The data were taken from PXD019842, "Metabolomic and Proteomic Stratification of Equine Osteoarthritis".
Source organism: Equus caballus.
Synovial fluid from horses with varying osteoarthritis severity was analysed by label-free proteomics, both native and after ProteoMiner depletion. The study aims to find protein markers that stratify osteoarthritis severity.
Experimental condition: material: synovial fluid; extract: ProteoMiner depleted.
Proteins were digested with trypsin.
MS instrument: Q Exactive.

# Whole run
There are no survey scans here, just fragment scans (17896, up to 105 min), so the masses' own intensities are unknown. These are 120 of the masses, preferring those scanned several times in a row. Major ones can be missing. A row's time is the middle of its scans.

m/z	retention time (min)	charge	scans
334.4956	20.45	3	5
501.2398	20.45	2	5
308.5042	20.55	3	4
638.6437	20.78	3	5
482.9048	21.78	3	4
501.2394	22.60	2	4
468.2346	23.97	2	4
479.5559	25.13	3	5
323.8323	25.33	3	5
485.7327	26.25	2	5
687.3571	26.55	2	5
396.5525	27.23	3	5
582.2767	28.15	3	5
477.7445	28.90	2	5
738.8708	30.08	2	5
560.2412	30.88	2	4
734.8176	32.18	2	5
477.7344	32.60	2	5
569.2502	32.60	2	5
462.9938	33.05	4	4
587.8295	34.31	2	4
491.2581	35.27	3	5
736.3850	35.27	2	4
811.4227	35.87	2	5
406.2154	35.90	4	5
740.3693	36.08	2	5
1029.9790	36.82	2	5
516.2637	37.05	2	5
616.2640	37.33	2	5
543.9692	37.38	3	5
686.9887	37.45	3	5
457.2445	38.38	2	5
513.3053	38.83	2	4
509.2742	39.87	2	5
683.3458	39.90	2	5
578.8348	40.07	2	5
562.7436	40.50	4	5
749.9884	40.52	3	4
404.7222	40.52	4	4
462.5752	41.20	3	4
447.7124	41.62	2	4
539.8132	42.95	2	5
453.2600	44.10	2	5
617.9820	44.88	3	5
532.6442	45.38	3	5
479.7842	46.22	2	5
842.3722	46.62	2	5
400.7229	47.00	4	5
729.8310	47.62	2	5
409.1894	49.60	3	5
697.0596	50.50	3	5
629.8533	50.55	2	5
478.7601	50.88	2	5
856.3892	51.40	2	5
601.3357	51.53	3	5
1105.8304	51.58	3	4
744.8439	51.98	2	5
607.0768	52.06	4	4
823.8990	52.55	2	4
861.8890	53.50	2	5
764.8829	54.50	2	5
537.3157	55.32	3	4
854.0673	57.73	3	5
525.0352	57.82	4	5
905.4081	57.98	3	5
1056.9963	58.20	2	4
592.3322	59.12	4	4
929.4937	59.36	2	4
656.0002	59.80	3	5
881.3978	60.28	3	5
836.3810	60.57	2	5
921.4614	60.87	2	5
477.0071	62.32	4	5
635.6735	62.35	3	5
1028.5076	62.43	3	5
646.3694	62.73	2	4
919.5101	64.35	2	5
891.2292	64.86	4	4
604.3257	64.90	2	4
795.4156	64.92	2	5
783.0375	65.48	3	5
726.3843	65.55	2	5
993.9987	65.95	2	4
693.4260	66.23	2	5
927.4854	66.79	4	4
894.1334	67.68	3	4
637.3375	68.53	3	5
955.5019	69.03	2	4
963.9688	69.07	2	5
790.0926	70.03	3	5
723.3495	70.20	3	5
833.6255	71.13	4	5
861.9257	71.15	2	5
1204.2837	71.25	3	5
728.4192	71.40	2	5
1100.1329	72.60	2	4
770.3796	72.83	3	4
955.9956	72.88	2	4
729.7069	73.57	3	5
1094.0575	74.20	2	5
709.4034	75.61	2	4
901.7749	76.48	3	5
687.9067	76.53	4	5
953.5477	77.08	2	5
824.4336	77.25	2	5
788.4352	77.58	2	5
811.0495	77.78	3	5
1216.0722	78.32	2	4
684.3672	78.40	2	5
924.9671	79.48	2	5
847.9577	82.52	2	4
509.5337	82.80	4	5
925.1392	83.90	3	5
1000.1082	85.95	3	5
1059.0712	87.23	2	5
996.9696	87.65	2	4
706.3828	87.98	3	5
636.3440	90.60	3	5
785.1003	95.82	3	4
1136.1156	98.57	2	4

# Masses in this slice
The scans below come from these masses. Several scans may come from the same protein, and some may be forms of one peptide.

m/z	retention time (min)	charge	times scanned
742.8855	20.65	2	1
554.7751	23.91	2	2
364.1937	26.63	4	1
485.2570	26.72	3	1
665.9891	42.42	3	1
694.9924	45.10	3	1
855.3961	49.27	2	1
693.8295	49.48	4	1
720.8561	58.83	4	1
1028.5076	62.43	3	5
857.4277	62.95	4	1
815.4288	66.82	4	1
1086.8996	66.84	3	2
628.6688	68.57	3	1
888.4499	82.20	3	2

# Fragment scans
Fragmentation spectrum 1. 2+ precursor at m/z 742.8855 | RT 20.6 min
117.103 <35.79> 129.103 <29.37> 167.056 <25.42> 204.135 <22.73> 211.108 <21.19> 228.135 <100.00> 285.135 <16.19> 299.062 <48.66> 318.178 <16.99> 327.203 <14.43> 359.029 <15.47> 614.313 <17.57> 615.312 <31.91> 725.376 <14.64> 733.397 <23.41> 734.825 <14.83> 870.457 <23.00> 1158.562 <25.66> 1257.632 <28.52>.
Putative peptide: VQVYSRHPAENGK (99%)
Peak labels: 129.103 -> y1-H2O, 204.135 -> y2, 211.108 -> b2-NH3, 228.135 -> b2, 318.178 -> y3, 327.203 -> b3, 615.312 -> y6, 733.397 -> b6, 870.457 -> b7, 1158.562 -> y10, 1257.632 -> y11

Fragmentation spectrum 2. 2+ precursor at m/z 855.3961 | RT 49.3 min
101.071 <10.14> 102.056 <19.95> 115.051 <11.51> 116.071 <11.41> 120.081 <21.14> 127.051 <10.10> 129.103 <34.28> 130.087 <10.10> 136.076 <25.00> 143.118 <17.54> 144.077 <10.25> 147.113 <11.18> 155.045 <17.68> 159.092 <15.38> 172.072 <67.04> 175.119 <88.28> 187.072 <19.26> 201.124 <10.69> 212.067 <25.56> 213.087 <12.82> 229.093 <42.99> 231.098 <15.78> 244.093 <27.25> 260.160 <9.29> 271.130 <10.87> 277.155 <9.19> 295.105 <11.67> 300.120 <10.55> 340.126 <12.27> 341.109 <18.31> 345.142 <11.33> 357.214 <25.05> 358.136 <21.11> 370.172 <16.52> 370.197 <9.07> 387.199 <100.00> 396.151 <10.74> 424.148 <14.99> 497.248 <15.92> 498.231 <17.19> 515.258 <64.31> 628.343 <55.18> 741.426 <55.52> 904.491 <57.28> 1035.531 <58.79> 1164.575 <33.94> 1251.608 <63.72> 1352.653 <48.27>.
Putative peptide: NGGETSEMYLIQPDR (99%)
Peak labels: 101.071 -> imm(Q), 102.056 -> imm(E), 115.051 -> int(GG), 136.076 -> imm(Y), 144.077 -> a2, 155.045 -> b2-NH3, 172.072 -> b2, 175.119 -> y1, 187.072 -> int(GE), 212.067 -> b3-NH3, 213.087 -> int(PD), 229.093 -> b3, 231.098 -> int(ET), 244.093 -> int(GGE), 277.155 -> int(YL), 340.126 -> b4-H2O, 341.109 -> b4-NH3, 345.142 -> int(GGET), 358.136 -> b4, 370.172 -> y3-NH3, 387.199 -> y3, 497.248 -> y4-H2O, 498.231 -> y4-NH3, 515.258 -> y4, 628.343 -> y5, 741.426 -> y6, 904.491 -> y7, 1035.531 -> y8, 1164.575 -> y9, 1251.608 -> y10, 1352.653 -> y11

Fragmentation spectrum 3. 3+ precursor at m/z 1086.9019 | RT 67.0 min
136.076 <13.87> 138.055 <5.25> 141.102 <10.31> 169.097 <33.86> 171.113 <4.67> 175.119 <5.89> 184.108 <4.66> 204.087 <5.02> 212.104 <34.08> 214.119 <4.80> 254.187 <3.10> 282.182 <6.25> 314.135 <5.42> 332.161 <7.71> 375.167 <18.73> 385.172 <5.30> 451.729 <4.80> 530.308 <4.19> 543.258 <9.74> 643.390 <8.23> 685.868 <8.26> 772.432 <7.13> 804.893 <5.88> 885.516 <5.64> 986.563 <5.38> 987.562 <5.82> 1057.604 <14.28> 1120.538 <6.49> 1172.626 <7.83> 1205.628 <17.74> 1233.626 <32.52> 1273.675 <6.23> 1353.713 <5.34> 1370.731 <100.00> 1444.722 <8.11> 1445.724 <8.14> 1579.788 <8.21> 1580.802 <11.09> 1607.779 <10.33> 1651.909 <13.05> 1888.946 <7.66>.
Putative peptide: VNSAYQDRVSLPNYPAIPTDATLELQNLR (99%)
Peak labels: 136.076 -> imm(Y), 141.102 -> int(PA-CO), 169.097 -> int(PA), 175.119 -> y1, 184.108 -> int(PN-CO), 212.104 -> int(PN), 214.119 -> b2, 282.182 -> int(PAI), 314.135 -> int(PTD), 332.161 -> int(YPA), 375.167 -> int(PNY), 385.172 -> int(PTDA), 530.308 -> y4, 543.258 -> int(PNYPA), 643.390 -> y5, 685.868 -> y12++, 772.432 -> y6, 885.516 -> y7, 986.563 -> y8, 987.562 -> y8 13C, 1057.604 -> y9, 1120.538 -> b10, 1172.626 -> y10, 1205.628 -> a11, 1233.626 -> b11, 1273.675 -> y11, 1353.713 -> y12-NH3, 1370.731 -> y12, 1444.722 -> b13, 1445.724 -> b13 13C, 1579.788 -> a14, 1580.802 -> a14 13C, 1607.779 -> b14, 1651.909 -> y15, 1888.946 -> b17

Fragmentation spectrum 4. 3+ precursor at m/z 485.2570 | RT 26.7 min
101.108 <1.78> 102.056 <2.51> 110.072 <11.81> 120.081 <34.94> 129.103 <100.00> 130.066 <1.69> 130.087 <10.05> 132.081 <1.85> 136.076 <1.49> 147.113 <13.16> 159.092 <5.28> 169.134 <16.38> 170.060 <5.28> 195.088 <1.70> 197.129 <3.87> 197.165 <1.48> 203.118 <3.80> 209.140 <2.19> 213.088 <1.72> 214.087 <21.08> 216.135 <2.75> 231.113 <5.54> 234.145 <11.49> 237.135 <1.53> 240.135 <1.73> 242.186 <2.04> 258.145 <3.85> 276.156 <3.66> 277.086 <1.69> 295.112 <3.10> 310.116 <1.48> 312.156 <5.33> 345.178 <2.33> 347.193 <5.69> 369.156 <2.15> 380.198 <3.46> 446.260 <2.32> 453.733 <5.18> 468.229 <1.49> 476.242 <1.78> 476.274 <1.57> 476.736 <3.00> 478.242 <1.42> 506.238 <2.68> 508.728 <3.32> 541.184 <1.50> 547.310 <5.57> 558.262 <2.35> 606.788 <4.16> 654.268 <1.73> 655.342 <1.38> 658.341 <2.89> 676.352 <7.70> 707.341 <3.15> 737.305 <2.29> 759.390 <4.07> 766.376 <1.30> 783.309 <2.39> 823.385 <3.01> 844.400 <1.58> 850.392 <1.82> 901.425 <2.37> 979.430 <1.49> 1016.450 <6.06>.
Putative peptide: LKPVDGHC(cam)ALESK (99%)
Peak labels: 101.108 -> imm(K), 102.056 -> imm(E), 110.072 -> imm(H), 129.103 -> y1-H2O, 130.087 -> y1-NH3, 147.113 -> y1, 216.135 -> y2-H2O, 234.145 -> y2, 242.186 -> b2, 310.116 -> int(DGH), 312.156 -> int(PVD), 345.178 -> y3-H2O, 476.274 -> y4, 506.238 -> int(PVDGH), 508.728 -> y9++, 547.310 -> y5, 558.262 -> y10++, 606.788 -> y11++, 707.341 -> y6, 844.400 -> y7, 901.425 -> y8, 1016.450 -> y9

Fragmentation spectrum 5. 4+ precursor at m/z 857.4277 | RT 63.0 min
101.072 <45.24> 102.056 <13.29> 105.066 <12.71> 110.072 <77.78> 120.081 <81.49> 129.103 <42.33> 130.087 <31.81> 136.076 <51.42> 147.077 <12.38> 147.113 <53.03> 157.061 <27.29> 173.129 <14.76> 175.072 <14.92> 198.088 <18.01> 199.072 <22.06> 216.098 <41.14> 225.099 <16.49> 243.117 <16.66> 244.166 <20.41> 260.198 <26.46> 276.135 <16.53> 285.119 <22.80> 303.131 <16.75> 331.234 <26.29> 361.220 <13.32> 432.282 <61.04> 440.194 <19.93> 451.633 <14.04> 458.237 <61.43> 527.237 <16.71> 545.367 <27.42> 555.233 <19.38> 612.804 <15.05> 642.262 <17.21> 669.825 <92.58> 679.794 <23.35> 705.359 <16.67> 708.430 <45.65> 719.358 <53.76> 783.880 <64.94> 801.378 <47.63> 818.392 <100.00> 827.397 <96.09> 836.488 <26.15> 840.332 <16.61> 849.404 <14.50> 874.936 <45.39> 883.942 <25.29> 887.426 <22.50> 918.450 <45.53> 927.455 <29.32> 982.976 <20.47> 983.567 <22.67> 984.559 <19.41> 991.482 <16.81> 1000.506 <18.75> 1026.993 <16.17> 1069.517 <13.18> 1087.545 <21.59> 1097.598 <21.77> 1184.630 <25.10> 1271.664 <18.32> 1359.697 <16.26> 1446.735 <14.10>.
Putative peptide: SVRN(deam)SVNELSHNVESISQSSSSNFQYITALK (85%) or SVRNSVN(deam)ELSHNVESISQSSSSNFQYITALK (10%)
Peak labels, assuming the first: 101.072 -> imm(Q), 102.056 -> imm(E), 110.072 -> imm(H), 120.081 -> imm(F), 129.103 -> y1-H2O, 130.087 -> y1-NH3, 136.076 -> imm(Y), 147.077 -> int(SS-CO), 147.113 -> y1, 157.061 -> int(SS-H2O), 175.072 -> int(SS), 198.088 -> int(SQ-H2O), 216.098 -> int(SQ), 225.099 -> int(SH), 260.198 -> y2, 276.135 -> int(FQ), 285.119 -> int(SQS-H2O), 303.131 -> int(SQS), 331.234 -> y3, 432.282 -> y4, 458.237 -> b4, 545.367 -> y5, 612.804 -> b11++, 669.825 -> b12++, 708.430 -> y6, 719.358 -> b13++, 783.880 -> b14++, 818.392 -> b15-H2O++, 827.397 -> b15++, 836.488 -> y7, 874.936 -> b16-H2O++, 883.942 -> b16++, 887.426 -> b8, 918.450 -> b17-H2O++, 927.455 -> b17++, 982.976 -> b18-NH3++, 991.482 -> b18++, 1000.506 -> b9, 1087.545 -> b10, 1097.598 -> y9, 1184.630 -> y10, 1271.664 -> y11

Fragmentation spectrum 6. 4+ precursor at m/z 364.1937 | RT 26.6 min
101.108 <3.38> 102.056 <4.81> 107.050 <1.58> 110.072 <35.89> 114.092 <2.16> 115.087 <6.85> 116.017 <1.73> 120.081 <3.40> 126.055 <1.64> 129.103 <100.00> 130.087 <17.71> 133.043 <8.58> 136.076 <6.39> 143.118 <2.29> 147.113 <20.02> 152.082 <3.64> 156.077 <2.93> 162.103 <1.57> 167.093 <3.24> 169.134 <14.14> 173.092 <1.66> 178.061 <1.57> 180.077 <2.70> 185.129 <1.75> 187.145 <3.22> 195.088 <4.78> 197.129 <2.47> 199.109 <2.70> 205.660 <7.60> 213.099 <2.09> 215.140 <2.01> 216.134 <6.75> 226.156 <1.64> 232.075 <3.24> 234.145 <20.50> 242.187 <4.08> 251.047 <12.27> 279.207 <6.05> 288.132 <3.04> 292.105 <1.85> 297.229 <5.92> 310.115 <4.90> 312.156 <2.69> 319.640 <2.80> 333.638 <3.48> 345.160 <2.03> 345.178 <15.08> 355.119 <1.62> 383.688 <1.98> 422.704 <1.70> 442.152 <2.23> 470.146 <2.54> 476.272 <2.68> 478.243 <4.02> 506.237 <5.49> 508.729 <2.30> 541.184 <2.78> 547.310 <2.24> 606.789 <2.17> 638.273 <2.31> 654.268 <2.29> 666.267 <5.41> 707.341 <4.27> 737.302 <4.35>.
The same neutral mass as scan 4, at another charge and at about the same time. The peaks in common include that scan's b2, y1, y2, y4, y5, y6, y9++ and y11++.
Putative peptide: LKPVDGHC(cam)ALESK (99%)
Peak labels: 101.108 -> imm(K), 102.056 -> imm(E), 110.072 -> imm(H), 129.103 -> y1-H2O, 130.087 -> y1-NH3, 133.043 -> imm(C(cam)), 147.113 -> y1, 173.092 -> y3-H2O++, 216.134 -> y2-H2O, 234.145 -> y2, 242.187 -> b2, 310.115 -> int(DGH), 312.156 -> int(PVD), 345.160 -> int(C(cam)AL), 345.178 -> y3-H2O, 355.119 -> int(GHC(cam)), 422.704 -> y7++, 470.146 -> int(DGHC(cam)), 476.272 -> y4, 506.237 -> int(PVDGH), 508.729 -> y9++, 547.310 -> y5, 606.789 -> y11++, 666.267 -> int(PVDGHC(cam)), 707.341 -> y6

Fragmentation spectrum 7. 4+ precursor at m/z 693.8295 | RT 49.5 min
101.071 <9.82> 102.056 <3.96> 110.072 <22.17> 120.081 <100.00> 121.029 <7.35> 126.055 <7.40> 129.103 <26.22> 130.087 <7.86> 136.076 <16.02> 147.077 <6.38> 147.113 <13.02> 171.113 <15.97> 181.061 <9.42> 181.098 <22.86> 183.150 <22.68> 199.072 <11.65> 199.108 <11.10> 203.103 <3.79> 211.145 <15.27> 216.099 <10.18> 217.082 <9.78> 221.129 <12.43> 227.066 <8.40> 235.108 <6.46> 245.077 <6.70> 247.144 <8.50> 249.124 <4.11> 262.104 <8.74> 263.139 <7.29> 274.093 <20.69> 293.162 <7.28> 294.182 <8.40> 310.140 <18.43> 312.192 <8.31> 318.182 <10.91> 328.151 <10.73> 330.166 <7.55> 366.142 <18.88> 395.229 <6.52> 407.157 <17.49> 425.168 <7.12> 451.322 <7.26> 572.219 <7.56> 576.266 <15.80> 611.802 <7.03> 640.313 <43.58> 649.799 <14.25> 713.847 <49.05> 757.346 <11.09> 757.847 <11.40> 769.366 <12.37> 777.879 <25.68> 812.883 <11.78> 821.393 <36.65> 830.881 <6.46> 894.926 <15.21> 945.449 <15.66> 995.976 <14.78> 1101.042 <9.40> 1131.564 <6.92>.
Putative peptide: EDPTEPLTTFSQFGSC(cam)GRTETAGRK (99%)
Peak labels: 101.071 -> imm(Q), 102.056 -> a1, 120.081 -> imm(F), 129.103 -> y1-H2O, 130.087 -> y1-NH3, 147.113 -> y1, 171.113 -> int(PT-CO), 181.098 -> int(PT-H2O), 183.150 -> int(PL-CO), 199.108 -> int(PT), 203.103 -> int(TT), 211.145 -> int(PL), 216.099 -> int(SQ), 217.082 -> a2, 221.129 -> y6+++, 227.066 -> b2-H2O, 235.108 -> int(FS), 245.077 -> b2, 249.124 -> int(TF), 294.182 -> int(PLT-H2O), 310.140 -> int(PTE-H2O), 312.192 -> int(PLT), 328.151 -> int(PTE), 425.168 -> b4-H2O, 572.219 -> b5, 611.802 -> y11++, 640.313 -> y12++, 713.847 -> y13++, 769.366 -> y14-NH3++, 777.879 -> y14++, 812.883 -> y15-NH3++, 821.393 -> y15++, 894.926 -> y16++, 945.449 -> y17++, 995.976 -> y18++, 1101.042 -> y20++

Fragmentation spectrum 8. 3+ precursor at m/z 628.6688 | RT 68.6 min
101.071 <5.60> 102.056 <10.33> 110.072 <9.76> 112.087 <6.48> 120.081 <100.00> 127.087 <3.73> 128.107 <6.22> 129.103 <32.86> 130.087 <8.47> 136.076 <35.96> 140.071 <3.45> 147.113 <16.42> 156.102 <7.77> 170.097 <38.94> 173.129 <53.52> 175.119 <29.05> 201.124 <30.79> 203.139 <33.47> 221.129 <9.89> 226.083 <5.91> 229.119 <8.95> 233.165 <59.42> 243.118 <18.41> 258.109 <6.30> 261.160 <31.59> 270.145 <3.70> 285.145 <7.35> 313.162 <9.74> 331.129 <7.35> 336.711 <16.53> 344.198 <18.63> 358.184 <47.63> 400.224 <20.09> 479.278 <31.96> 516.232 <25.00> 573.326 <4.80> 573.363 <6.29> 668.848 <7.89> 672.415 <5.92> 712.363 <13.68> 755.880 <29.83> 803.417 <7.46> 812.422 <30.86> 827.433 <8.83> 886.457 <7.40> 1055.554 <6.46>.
Putative peptide: LFLSSTYDLGDILRDR (99%)
Peak labels: 112.087 -> imm(R-NH3), 120.081 -> imm(F), 136.076 -> imm(Y), 173.129 -> int(LS-CO), 175.119 -> y1, 201.124 -> int(LS), 229.119 -> int(DL), 233.165 -> a2, 261.160 -> b2, 336.711 -> y5++, 479.278 -> y8++, 668.848 -> y11++, 672.415 -> y5, 712.363 -> y12++, 755.880 -> y13++, 803.417 -> y14-H2O++, 812.422 -> b7, 827.433 -> y7-NH3, 1055.554 -> y9-NH3

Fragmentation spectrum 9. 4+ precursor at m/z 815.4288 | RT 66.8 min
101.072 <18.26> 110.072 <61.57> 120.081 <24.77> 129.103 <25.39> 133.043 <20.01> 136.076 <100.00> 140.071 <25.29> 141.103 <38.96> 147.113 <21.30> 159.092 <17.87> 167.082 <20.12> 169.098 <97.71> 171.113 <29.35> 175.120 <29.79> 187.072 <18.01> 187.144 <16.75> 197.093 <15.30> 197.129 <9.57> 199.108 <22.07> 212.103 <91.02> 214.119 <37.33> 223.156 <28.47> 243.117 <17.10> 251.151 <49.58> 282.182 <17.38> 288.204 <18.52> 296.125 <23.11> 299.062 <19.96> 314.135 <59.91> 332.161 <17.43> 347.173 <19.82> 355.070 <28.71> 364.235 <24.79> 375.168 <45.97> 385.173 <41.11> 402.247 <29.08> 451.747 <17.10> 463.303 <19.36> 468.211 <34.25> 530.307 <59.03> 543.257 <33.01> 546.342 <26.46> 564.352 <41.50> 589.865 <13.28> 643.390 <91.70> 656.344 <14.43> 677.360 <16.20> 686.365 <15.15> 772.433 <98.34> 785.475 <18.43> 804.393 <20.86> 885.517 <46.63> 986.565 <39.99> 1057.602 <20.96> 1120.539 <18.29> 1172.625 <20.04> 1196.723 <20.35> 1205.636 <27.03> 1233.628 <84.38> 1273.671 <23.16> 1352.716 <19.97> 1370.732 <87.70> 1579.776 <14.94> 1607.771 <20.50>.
The same neutral mass as scan 3, in a different charge state and at about the same time. Recurring here: scan 3's y5, y6, y7, y8, y9, y10, y11 and y12.
Putative peptide: VNSAYQDRVSLPNYPAIPTDATLELQNLR (99%)
Peak labels: 101.072 -> imm(Q), 136.076 -> imm(Y), 141.103 -> int(PA-CO), 169.098 -> int(PA), 171.113 -> int(PT-CO), 175.120 -> y1, 187.072 -> int(DA), 197.093 -> b2-NH3, 199.108 -> int(PT), 212.103 -> int(PN), 214.119 -> b2, 282.182 -> int(PAI), 288.204 -> y2, 296.125 -> int(PTD-H2O), 314.135 -> int(PTD), 332.161 -> int(YPA), 375.168 -> int(PNY), 385.173 -> int(PTDA), 402.247 -> y3, 530.307 -> y4, 543.257 -> int(PNYPA), 643.390 -> y5, 656.344 -> int(PNYPAI), 677.360 -> y12-NH3++, 772.433 -> y6, 804.393 -> b14++, 885.517 -> y7, 986.565 -> y8, 1057.602 -> y9, 1120.539 -> b10, 1172.625 -> y10, 1205.636 -> a11, 1233.628 -> b11, 1273.671 -> y11, 1352.716 -> y12-H2O, 1370.732 -> y12, 1607.771 -> b14

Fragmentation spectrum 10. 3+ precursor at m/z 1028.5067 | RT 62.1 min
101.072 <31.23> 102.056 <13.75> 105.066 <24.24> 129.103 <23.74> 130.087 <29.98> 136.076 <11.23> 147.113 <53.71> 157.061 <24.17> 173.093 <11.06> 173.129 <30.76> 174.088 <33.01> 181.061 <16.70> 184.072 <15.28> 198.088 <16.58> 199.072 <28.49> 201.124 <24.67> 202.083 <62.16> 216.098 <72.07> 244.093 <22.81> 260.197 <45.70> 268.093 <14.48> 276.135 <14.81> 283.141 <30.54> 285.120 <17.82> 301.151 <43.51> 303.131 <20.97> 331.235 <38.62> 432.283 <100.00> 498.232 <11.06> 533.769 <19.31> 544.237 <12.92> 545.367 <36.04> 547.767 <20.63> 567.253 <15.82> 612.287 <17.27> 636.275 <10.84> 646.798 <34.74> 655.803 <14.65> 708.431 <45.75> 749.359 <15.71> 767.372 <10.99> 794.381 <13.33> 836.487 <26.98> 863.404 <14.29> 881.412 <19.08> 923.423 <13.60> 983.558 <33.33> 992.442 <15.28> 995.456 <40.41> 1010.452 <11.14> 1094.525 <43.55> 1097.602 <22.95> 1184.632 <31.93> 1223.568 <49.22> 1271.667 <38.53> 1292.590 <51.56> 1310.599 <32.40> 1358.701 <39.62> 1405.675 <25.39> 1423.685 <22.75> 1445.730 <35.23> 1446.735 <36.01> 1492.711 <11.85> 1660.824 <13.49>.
Compared with scan 5, this peptide measures about 343.18 Da lighter. Shared peaks include that scan's y3, y4, y5, y6, y7, y9, y10 and y11. Moved by the same mass, divided by the ion's charge: scan 5's b8 to 544.237 (b5 here), b12++ to 498.232 (b9++ here), b13++ to 547.767 (b10++ here), b14++ to 612.287 (b11++ here), b15++ to 655.803 (b12++ here).
Putative peptide: NSVNELSHNVESISQSSSSNFQYITALK (99%)
Peak labels: 101.072 -> imm(Q), 102.056 -> imm(E), 129.103 -> y1-H2O, 130.087 -> y1-NH3, 136.076 -> imm(Y), 147.113 -> y1, 173.093 -> int(TA), 173.129 -> int(LS-CO), 174.088 -> a2, 184.072 -> b2-H2O, 198.088 -> int(SQ-H2O), 201.124 -> int(LS), 202.083 -> b2, 216.098 -> int(SQ), 244.093 -> int(NE), 260.197 -> y2, 276.135 -> int(FQ), 283.141 -> b3-H2O, 285.120 -> int(SQS-H2O), 301.151 -> b3, 303.131 -> int(SQS), 331.235 -> y3, 432.283 -> y4, 498.232 -> b9++, 544.237 -> b5, 545.367 -> y5, 547.767 -> b10++, 612.287 -> b11++, 646.798 -> b12-H2O++, 655.803 -> b12++, 708.431 -> y6, 836.487 -> y7, 863.404 -> b16++, 881.412 -> b8, 983.558 -> y8, 995.456 -> b9, 1094.525 -> b10, 1097.602 -> y9, 1184.632 -> y10, 1223.568 -> b11, 1271.667 -> y11, 1292.590 -> b12-H2O, 1310.599 -> b12, 1358.701 -> y12, 1405.675 -> b13-H2O, 1423.685 -> b13, 1445.730 -> y13, 1446.735 -> y13 13C, 1492.711 -> b14-H2O, 1660.824 -> y15

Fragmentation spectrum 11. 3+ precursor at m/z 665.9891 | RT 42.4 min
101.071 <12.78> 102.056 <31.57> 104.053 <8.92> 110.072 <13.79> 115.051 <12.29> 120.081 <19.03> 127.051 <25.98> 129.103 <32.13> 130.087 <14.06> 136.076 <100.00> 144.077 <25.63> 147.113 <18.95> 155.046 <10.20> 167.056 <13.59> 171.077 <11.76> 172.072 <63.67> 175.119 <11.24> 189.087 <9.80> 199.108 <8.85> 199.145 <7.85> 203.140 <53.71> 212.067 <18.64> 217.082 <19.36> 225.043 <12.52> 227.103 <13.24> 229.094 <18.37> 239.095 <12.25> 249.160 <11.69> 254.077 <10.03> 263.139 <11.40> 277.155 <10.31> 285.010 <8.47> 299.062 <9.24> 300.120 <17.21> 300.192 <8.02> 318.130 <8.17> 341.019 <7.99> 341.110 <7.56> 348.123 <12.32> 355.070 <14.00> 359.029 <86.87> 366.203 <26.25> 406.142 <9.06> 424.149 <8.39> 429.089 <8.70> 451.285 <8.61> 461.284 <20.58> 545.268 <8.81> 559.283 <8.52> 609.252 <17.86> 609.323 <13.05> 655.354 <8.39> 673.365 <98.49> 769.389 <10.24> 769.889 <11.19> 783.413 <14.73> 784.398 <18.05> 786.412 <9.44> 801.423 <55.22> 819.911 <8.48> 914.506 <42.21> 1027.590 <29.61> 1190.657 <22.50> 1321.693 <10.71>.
Compared with scan 2, the neutral mass is about 286.17 Da heavier. Recurring here: scan 2's b2 and b3. Moved by the same mass: that scan's y1 to 461.284 (y4 here), y3 to 673.365 (y6 here), y4 to 801.423 (y7 here), y5 to 914.506 (y8 here), y6 to 1027.590 (y9 here).
Putative peptide: NGGETSEMYLIQPDRSAK (99%)
Peak labels: 101.071 -> imm(Q), 102.056 -> imm(E), 104.053 -> imm(M), 115.051 -> int(GG), 129.103 -> y1-H2O, 130.087 -> y1-NH3, 136.076 -> imm(Y), 144.077 -> a2, 147.113 -> y1, 155.046 -> b2-NH3, 171.077 -> int(TS-H2O), 172.072 -> b2, 189.087 -> int(TS), 212.067 -> b3-NH3, 217.082 -> int(SE), 229.094 -> b3, 249.160 -> int(YL-CO), 277.155 -> int(YL), 300.120 -> int(ETS-H2O), 318.130 -> int(ETS), 341.110 -> b4-NH3, 348.123 -> int(SEM), 461.284 -> y4, 559.283 -> y5-NH3, 655.354 -> y6-H2O, 673.365 -> y6, 769.389 -> y13++, 769.889 -> y13++ 13C, 783.413 -> y7-H2O, 784.398 -> y7-NH3, 801.423 -> y7, 819.911 -> y14++, 914.506 -> y8, 1027.590 -> y9, 1190.657 -> y10, 1321.693 -> y11

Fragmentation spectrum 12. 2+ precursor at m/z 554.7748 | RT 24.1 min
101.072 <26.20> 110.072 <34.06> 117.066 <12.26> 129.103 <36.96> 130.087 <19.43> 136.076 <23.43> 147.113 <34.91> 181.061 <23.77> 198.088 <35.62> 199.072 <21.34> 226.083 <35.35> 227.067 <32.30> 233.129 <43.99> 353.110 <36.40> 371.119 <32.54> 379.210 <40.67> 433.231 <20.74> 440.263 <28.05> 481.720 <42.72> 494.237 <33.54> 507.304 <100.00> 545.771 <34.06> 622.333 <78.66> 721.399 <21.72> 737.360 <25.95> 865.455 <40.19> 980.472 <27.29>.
Putative peptide: QDGSVDFGRK (99%)
Peak labels: 101.072 -> a1, 129.103 -> y1-H2O, 130.087 -> y1-NH3, 147.113 -> y1, 226.083 -> b2-H2O, 227.067 -> b2-NH3, 371.119 -> b4-NH3, 433.231 -> y8++, 481.720 -> b9++, 507.304 -> y4, 545.771 -> precursor-H2O++, 622.333 -> y5, 721.399 -> y6, 865.455 -> y8, 980.472 -> y9

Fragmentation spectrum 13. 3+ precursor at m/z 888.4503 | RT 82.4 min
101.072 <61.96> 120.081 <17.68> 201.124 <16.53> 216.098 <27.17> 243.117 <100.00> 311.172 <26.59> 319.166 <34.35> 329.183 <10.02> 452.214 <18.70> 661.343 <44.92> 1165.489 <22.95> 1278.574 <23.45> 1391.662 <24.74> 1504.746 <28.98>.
Putative peptide: ISQLTMMGPTVLLIEMEDWRGDK (90%)
Peak labels: 101.072 -> imm(Q), 201.124 -> b2, 216.098 -> int(SQ), 311.172 -> b3-H2O, 319.166 -> y3, 329.183 -> b3, 661.343 -> y5, 1165.489 -> y9, 1278.574 -> y10, 1391.662 -> y11, 1504.746 -> y12

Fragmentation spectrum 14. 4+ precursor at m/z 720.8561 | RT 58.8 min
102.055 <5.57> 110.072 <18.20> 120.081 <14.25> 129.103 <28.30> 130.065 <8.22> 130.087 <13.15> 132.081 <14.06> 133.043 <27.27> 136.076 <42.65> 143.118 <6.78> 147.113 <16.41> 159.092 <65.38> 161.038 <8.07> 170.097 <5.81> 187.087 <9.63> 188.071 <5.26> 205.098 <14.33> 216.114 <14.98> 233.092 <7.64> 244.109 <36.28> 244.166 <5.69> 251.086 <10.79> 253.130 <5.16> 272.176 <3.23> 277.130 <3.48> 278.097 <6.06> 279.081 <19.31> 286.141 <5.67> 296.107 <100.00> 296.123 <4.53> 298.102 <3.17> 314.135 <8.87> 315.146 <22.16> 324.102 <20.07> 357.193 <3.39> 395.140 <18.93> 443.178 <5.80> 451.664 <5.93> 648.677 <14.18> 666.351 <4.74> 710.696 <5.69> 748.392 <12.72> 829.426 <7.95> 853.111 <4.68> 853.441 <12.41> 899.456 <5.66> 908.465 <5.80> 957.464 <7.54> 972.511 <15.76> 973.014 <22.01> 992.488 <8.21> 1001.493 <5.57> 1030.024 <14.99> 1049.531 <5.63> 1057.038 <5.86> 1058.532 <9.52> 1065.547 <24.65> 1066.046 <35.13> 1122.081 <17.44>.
Putative peptide: C(cam)YAGWLADGSLRYPIVTPRPAC(cam)GGDK (90%)
Peak labels: 129.103 -> y1-H2O, 130.087 -> y1-NH3, 133.043 -> a1, 136.076 -> imm(Y), 147.113 -> y1, 159.092 -> imm(W), 216.114 -> int(GW-CO), 244.109 -> int(GW), 296.107 -> a2, 315.146 -> int(AGW), 324.102 -> b2, 357.193 -> int(GWL), 395.140 -> b3, 648.677 -> y18+++, 710.696 -> y20+++, 748.392 -> y21+++, 829.426 -> y23+++, 853.111 -> y24+++, 853.441 -> y24+++ 13C, 957.464 -> y9, 972.511 -> y18++, 973.014 -> y18++ 13C, 1030.024 -> y19++, 1057.038 -> y20-NH3++, 1065.547 -> y20++, 1066.046 -> y20++ 13C, 1122.081 -> y21++

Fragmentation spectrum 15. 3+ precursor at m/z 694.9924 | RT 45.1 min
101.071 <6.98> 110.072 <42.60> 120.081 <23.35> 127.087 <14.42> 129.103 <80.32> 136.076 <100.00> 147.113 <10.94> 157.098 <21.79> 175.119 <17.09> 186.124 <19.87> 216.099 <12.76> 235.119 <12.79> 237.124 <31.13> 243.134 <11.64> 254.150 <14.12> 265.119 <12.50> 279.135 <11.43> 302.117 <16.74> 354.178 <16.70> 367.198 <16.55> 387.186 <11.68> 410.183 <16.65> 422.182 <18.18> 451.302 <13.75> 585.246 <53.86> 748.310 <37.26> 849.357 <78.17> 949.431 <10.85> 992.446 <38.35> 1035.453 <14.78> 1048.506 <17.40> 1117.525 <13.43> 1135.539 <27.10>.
Putative peptide: VGSQYRLEDSVTYYC(cam)SR (99%)
Peak labels: 101.071 -> imm(Q), 129.103 -> a2, 136.076 -> imm(Y), 157.098 -> b2, 175.119 -> y1, 216.099 -> int(SQ), 237.124 -> int(TY-CO), 243.134 -> int(LE), 265.119 -> int(TY), 354.178 -> b4-H2O, 422.182 -> y3, 585.246 -> y4, 748.310 -> y5, 849.357 -> y6, 992.446 -> y16++, 1035.453 -> y8, 1048.506 -> b9, 1117.525 -> b10-H2O, 1135.539 -> b10

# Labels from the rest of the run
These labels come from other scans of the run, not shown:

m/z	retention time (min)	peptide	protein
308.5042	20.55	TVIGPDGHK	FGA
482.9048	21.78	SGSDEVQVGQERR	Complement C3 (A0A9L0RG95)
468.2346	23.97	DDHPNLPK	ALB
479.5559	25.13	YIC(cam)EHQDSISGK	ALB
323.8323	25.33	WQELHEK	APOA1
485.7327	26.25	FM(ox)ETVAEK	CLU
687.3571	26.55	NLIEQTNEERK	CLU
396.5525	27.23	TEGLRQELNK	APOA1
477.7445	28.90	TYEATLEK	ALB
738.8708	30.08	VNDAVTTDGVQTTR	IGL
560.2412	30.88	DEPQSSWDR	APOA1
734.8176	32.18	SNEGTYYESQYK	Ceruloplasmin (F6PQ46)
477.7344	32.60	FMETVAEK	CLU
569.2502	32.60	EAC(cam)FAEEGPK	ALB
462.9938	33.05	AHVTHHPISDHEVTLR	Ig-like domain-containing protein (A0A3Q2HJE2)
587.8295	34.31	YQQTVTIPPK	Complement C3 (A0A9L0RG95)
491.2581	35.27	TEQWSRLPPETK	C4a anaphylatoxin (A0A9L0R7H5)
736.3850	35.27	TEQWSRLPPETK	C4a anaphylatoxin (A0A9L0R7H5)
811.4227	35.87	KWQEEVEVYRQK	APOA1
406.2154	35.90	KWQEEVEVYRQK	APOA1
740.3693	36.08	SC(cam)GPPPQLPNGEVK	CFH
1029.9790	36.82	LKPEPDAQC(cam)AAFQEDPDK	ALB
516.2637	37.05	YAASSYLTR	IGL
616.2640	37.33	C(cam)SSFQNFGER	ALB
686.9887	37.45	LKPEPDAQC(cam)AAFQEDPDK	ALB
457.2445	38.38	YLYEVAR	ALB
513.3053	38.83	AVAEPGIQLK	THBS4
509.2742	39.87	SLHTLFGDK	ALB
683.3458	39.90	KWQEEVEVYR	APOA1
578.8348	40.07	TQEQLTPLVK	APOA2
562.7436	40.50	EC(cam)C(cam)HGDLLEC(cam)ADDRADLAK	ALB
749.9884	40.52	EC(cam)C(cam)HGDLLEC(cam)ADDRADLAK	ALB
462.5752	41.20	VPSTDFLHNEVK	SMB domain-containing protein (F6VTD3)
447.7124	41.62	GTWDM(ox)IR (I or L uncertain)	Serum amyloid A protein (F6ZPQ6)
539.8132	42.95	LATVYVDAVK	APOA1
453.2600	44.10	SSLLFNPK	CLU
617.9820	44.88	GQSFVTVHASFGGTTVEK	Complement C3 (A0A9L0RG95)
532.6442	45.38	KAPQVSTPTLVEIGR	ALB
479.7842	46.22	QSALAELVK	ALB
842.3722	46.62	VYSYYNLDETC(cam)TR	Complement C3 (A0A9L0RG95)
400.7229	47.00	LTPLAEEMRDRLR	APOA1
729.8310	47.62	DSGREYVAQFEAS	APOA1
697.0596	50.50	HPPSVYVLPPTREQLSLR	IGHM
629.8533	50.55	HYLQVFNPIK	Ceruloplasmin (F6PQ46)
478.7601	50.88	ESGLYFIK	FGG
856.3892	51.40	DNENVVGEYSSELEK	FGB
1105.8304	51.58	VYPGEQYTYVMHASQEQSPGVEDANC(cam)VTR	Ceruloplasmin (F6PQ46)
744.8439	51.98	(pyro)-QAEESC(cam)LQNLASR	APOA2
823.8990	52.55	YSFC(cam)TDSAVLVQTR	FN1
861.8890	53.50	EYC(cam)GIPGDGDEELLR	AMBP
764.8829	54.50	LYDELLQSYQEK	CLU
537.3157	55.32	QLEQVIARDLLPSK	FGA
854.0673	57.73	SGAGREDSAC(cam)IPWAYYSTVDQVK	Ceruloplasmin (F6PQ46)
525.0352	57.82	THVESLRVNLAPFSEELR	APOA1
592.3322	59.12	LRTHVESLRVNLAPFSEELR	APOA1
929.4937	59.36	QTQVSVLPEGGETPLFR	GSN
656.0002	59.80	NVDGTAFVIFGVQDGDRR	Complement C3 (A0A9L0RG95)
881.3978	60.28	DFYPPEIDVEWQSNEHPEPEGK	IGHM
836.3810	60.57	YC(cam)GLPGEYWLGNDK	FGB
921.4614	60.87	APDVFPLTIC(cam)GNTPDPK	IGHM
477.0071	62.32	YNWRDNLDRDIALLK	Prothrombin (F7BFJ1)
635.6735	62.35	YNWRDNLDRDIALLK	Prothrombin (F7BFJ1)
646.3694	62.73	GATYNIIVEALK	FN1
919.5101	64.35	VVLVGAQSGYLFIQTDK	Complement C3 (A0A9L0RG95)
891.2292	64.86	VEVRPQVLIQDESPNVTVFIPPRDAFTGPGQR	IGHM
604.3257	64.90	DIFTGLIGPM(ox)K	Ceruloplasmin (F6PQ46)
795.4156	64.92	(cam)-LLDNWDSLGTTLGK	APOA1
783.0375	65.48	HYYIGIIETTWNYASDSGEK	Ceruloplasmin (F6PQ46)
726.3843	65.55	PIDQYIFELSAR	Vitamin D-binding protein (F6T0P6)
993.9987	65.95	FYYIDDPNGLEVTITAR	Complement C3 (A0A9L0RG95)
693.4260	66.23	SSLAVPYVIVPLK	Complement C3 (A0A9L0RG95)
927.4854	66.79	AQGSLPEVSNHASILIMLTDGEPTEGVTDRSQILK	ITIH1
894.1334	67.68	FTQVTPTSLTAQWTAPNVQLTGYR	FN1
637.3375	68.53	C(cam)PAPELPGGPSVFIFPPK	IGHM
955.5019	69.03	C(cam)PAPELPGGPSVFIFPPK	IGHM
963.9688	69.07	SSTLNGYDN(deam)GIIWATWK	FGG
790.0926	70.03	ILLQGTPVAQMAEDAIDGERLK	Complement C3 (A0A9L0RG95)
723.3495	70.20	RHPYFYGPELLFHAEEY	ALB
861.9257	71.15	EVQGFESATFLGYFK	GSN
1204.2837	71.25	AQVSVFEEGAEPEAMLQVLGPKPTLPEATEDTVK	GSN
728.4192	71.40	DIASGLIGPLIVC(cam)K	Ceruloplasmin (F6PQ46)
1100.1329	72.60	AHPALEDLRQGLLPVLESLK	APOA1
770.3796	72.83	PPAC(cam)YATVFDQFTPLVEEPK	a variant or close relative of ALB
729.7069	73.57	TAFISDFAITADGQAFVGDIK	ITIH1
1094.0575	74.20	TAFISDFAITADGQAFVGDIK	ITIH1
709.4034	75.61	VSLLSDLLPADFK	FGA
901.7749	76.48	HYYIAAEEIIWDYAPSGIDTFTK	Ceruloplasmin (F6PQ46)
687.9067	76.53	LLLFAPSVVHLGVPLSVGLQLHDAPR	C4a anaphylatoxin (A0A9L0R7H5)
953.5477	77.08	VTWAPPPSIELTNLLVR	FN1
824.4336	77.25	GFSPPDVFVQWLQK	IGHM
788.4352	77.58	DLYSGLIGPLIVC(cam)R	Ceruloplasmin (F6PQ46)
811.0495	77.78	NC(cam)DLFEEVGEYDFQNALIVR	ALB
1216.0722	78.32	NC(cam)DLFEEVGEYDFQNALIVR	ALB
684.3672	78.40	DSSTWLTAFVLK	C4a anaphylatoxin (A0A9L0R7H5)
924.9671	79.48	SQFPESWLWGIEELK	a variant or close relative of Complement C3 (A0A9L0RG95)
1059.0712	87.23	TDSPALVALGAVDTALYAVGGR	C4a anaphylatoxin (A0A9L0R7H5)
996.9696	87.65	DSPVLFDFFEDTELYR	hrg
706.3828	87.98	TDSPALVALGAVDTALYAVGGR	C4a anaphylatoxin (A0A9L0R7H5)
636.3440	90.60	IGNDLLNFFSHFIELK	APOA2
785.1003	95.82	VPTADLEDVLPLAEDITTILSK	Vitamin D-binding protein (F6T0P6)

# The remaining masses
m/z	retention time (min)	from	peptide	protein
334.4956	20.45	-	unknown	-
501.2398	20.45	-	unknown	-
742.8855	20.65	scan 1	VQVYSRHPAENGK	B2M
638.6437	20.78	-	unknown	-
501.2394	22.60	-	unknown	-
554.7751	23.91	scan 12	QDGSVDFGRK	FGB
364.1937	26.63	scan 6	LKPVDGHC(cam)ALESK	HABP2
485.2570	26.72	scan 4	LKPVDGHC(cam)ALESK	HABP2
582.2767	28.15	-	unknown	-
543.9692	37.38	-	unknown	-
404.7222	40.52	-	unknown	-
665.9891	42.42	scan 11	NGGETSEMYLIQPDRSAK	FGB
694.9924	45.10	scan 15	VGSQYRLEDSVTYYC(cam)SR	CFB
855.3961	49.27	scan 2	NGGETSEMYLIQPDR	FGB
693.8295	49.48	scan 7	EDPTEPLTTFSQFGSC(cam)GRTETAGRK	HABP2
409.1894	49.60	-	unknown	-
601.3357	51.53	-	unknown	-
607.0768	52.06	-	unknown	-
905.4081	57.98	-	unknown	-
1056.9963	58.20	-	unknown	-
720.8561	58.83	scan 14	C(cam)YAGWLADGSLRYPIVTPRPAC(cam)GGDK	ACAN
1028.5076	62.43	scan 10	NSVNELSHNVESISQSSSSNFQYITALK	FGB
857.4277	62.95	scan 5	SVRN(deam)SVNELSHNVESISQSSSSNFQYITALK (site uncertain)	FGB
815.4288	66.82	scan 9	VNSAYQDRVSLPNYPAIPTDATLELQNLR	ACAN
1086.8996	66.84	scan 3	VNSAYQDRVSLPNYPAIPTDATLELQNLR	ACAN
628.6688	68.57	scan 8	LFLSSTYDLGDILRDR	SERPINA6
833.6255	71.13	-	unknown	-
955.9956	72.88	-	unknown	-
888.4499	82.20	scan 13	ISQLTMMGPTVLLIEMEDWRGDK	FGB
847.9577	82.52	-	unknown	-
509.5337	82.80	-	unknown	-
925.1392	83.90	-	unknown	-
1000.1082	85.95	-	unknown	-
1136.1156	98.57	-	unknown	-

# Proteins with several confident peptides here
- Scans 2, 5, 10, 11, 12 and 13: 6 peptides of Fibrinogen beta chain (FGB, F6PH38). These scans cover residues 126-156, 251-268, 290-299 and 333-355 of its 495 residues.
- Scans 3, 9 and 14: 2 peptides of Aggrecan core protein (ACAN, F7C3C6). These scans cover residues 96-124 and 628-653 of its 2665 residues.
- Scans 4, 6 and 7: 2 peptides of Factor VII-activating protease (HABP2, A0A5F5PJC3). These scans cover residues 245-269 and 376-388 of its 519 residues.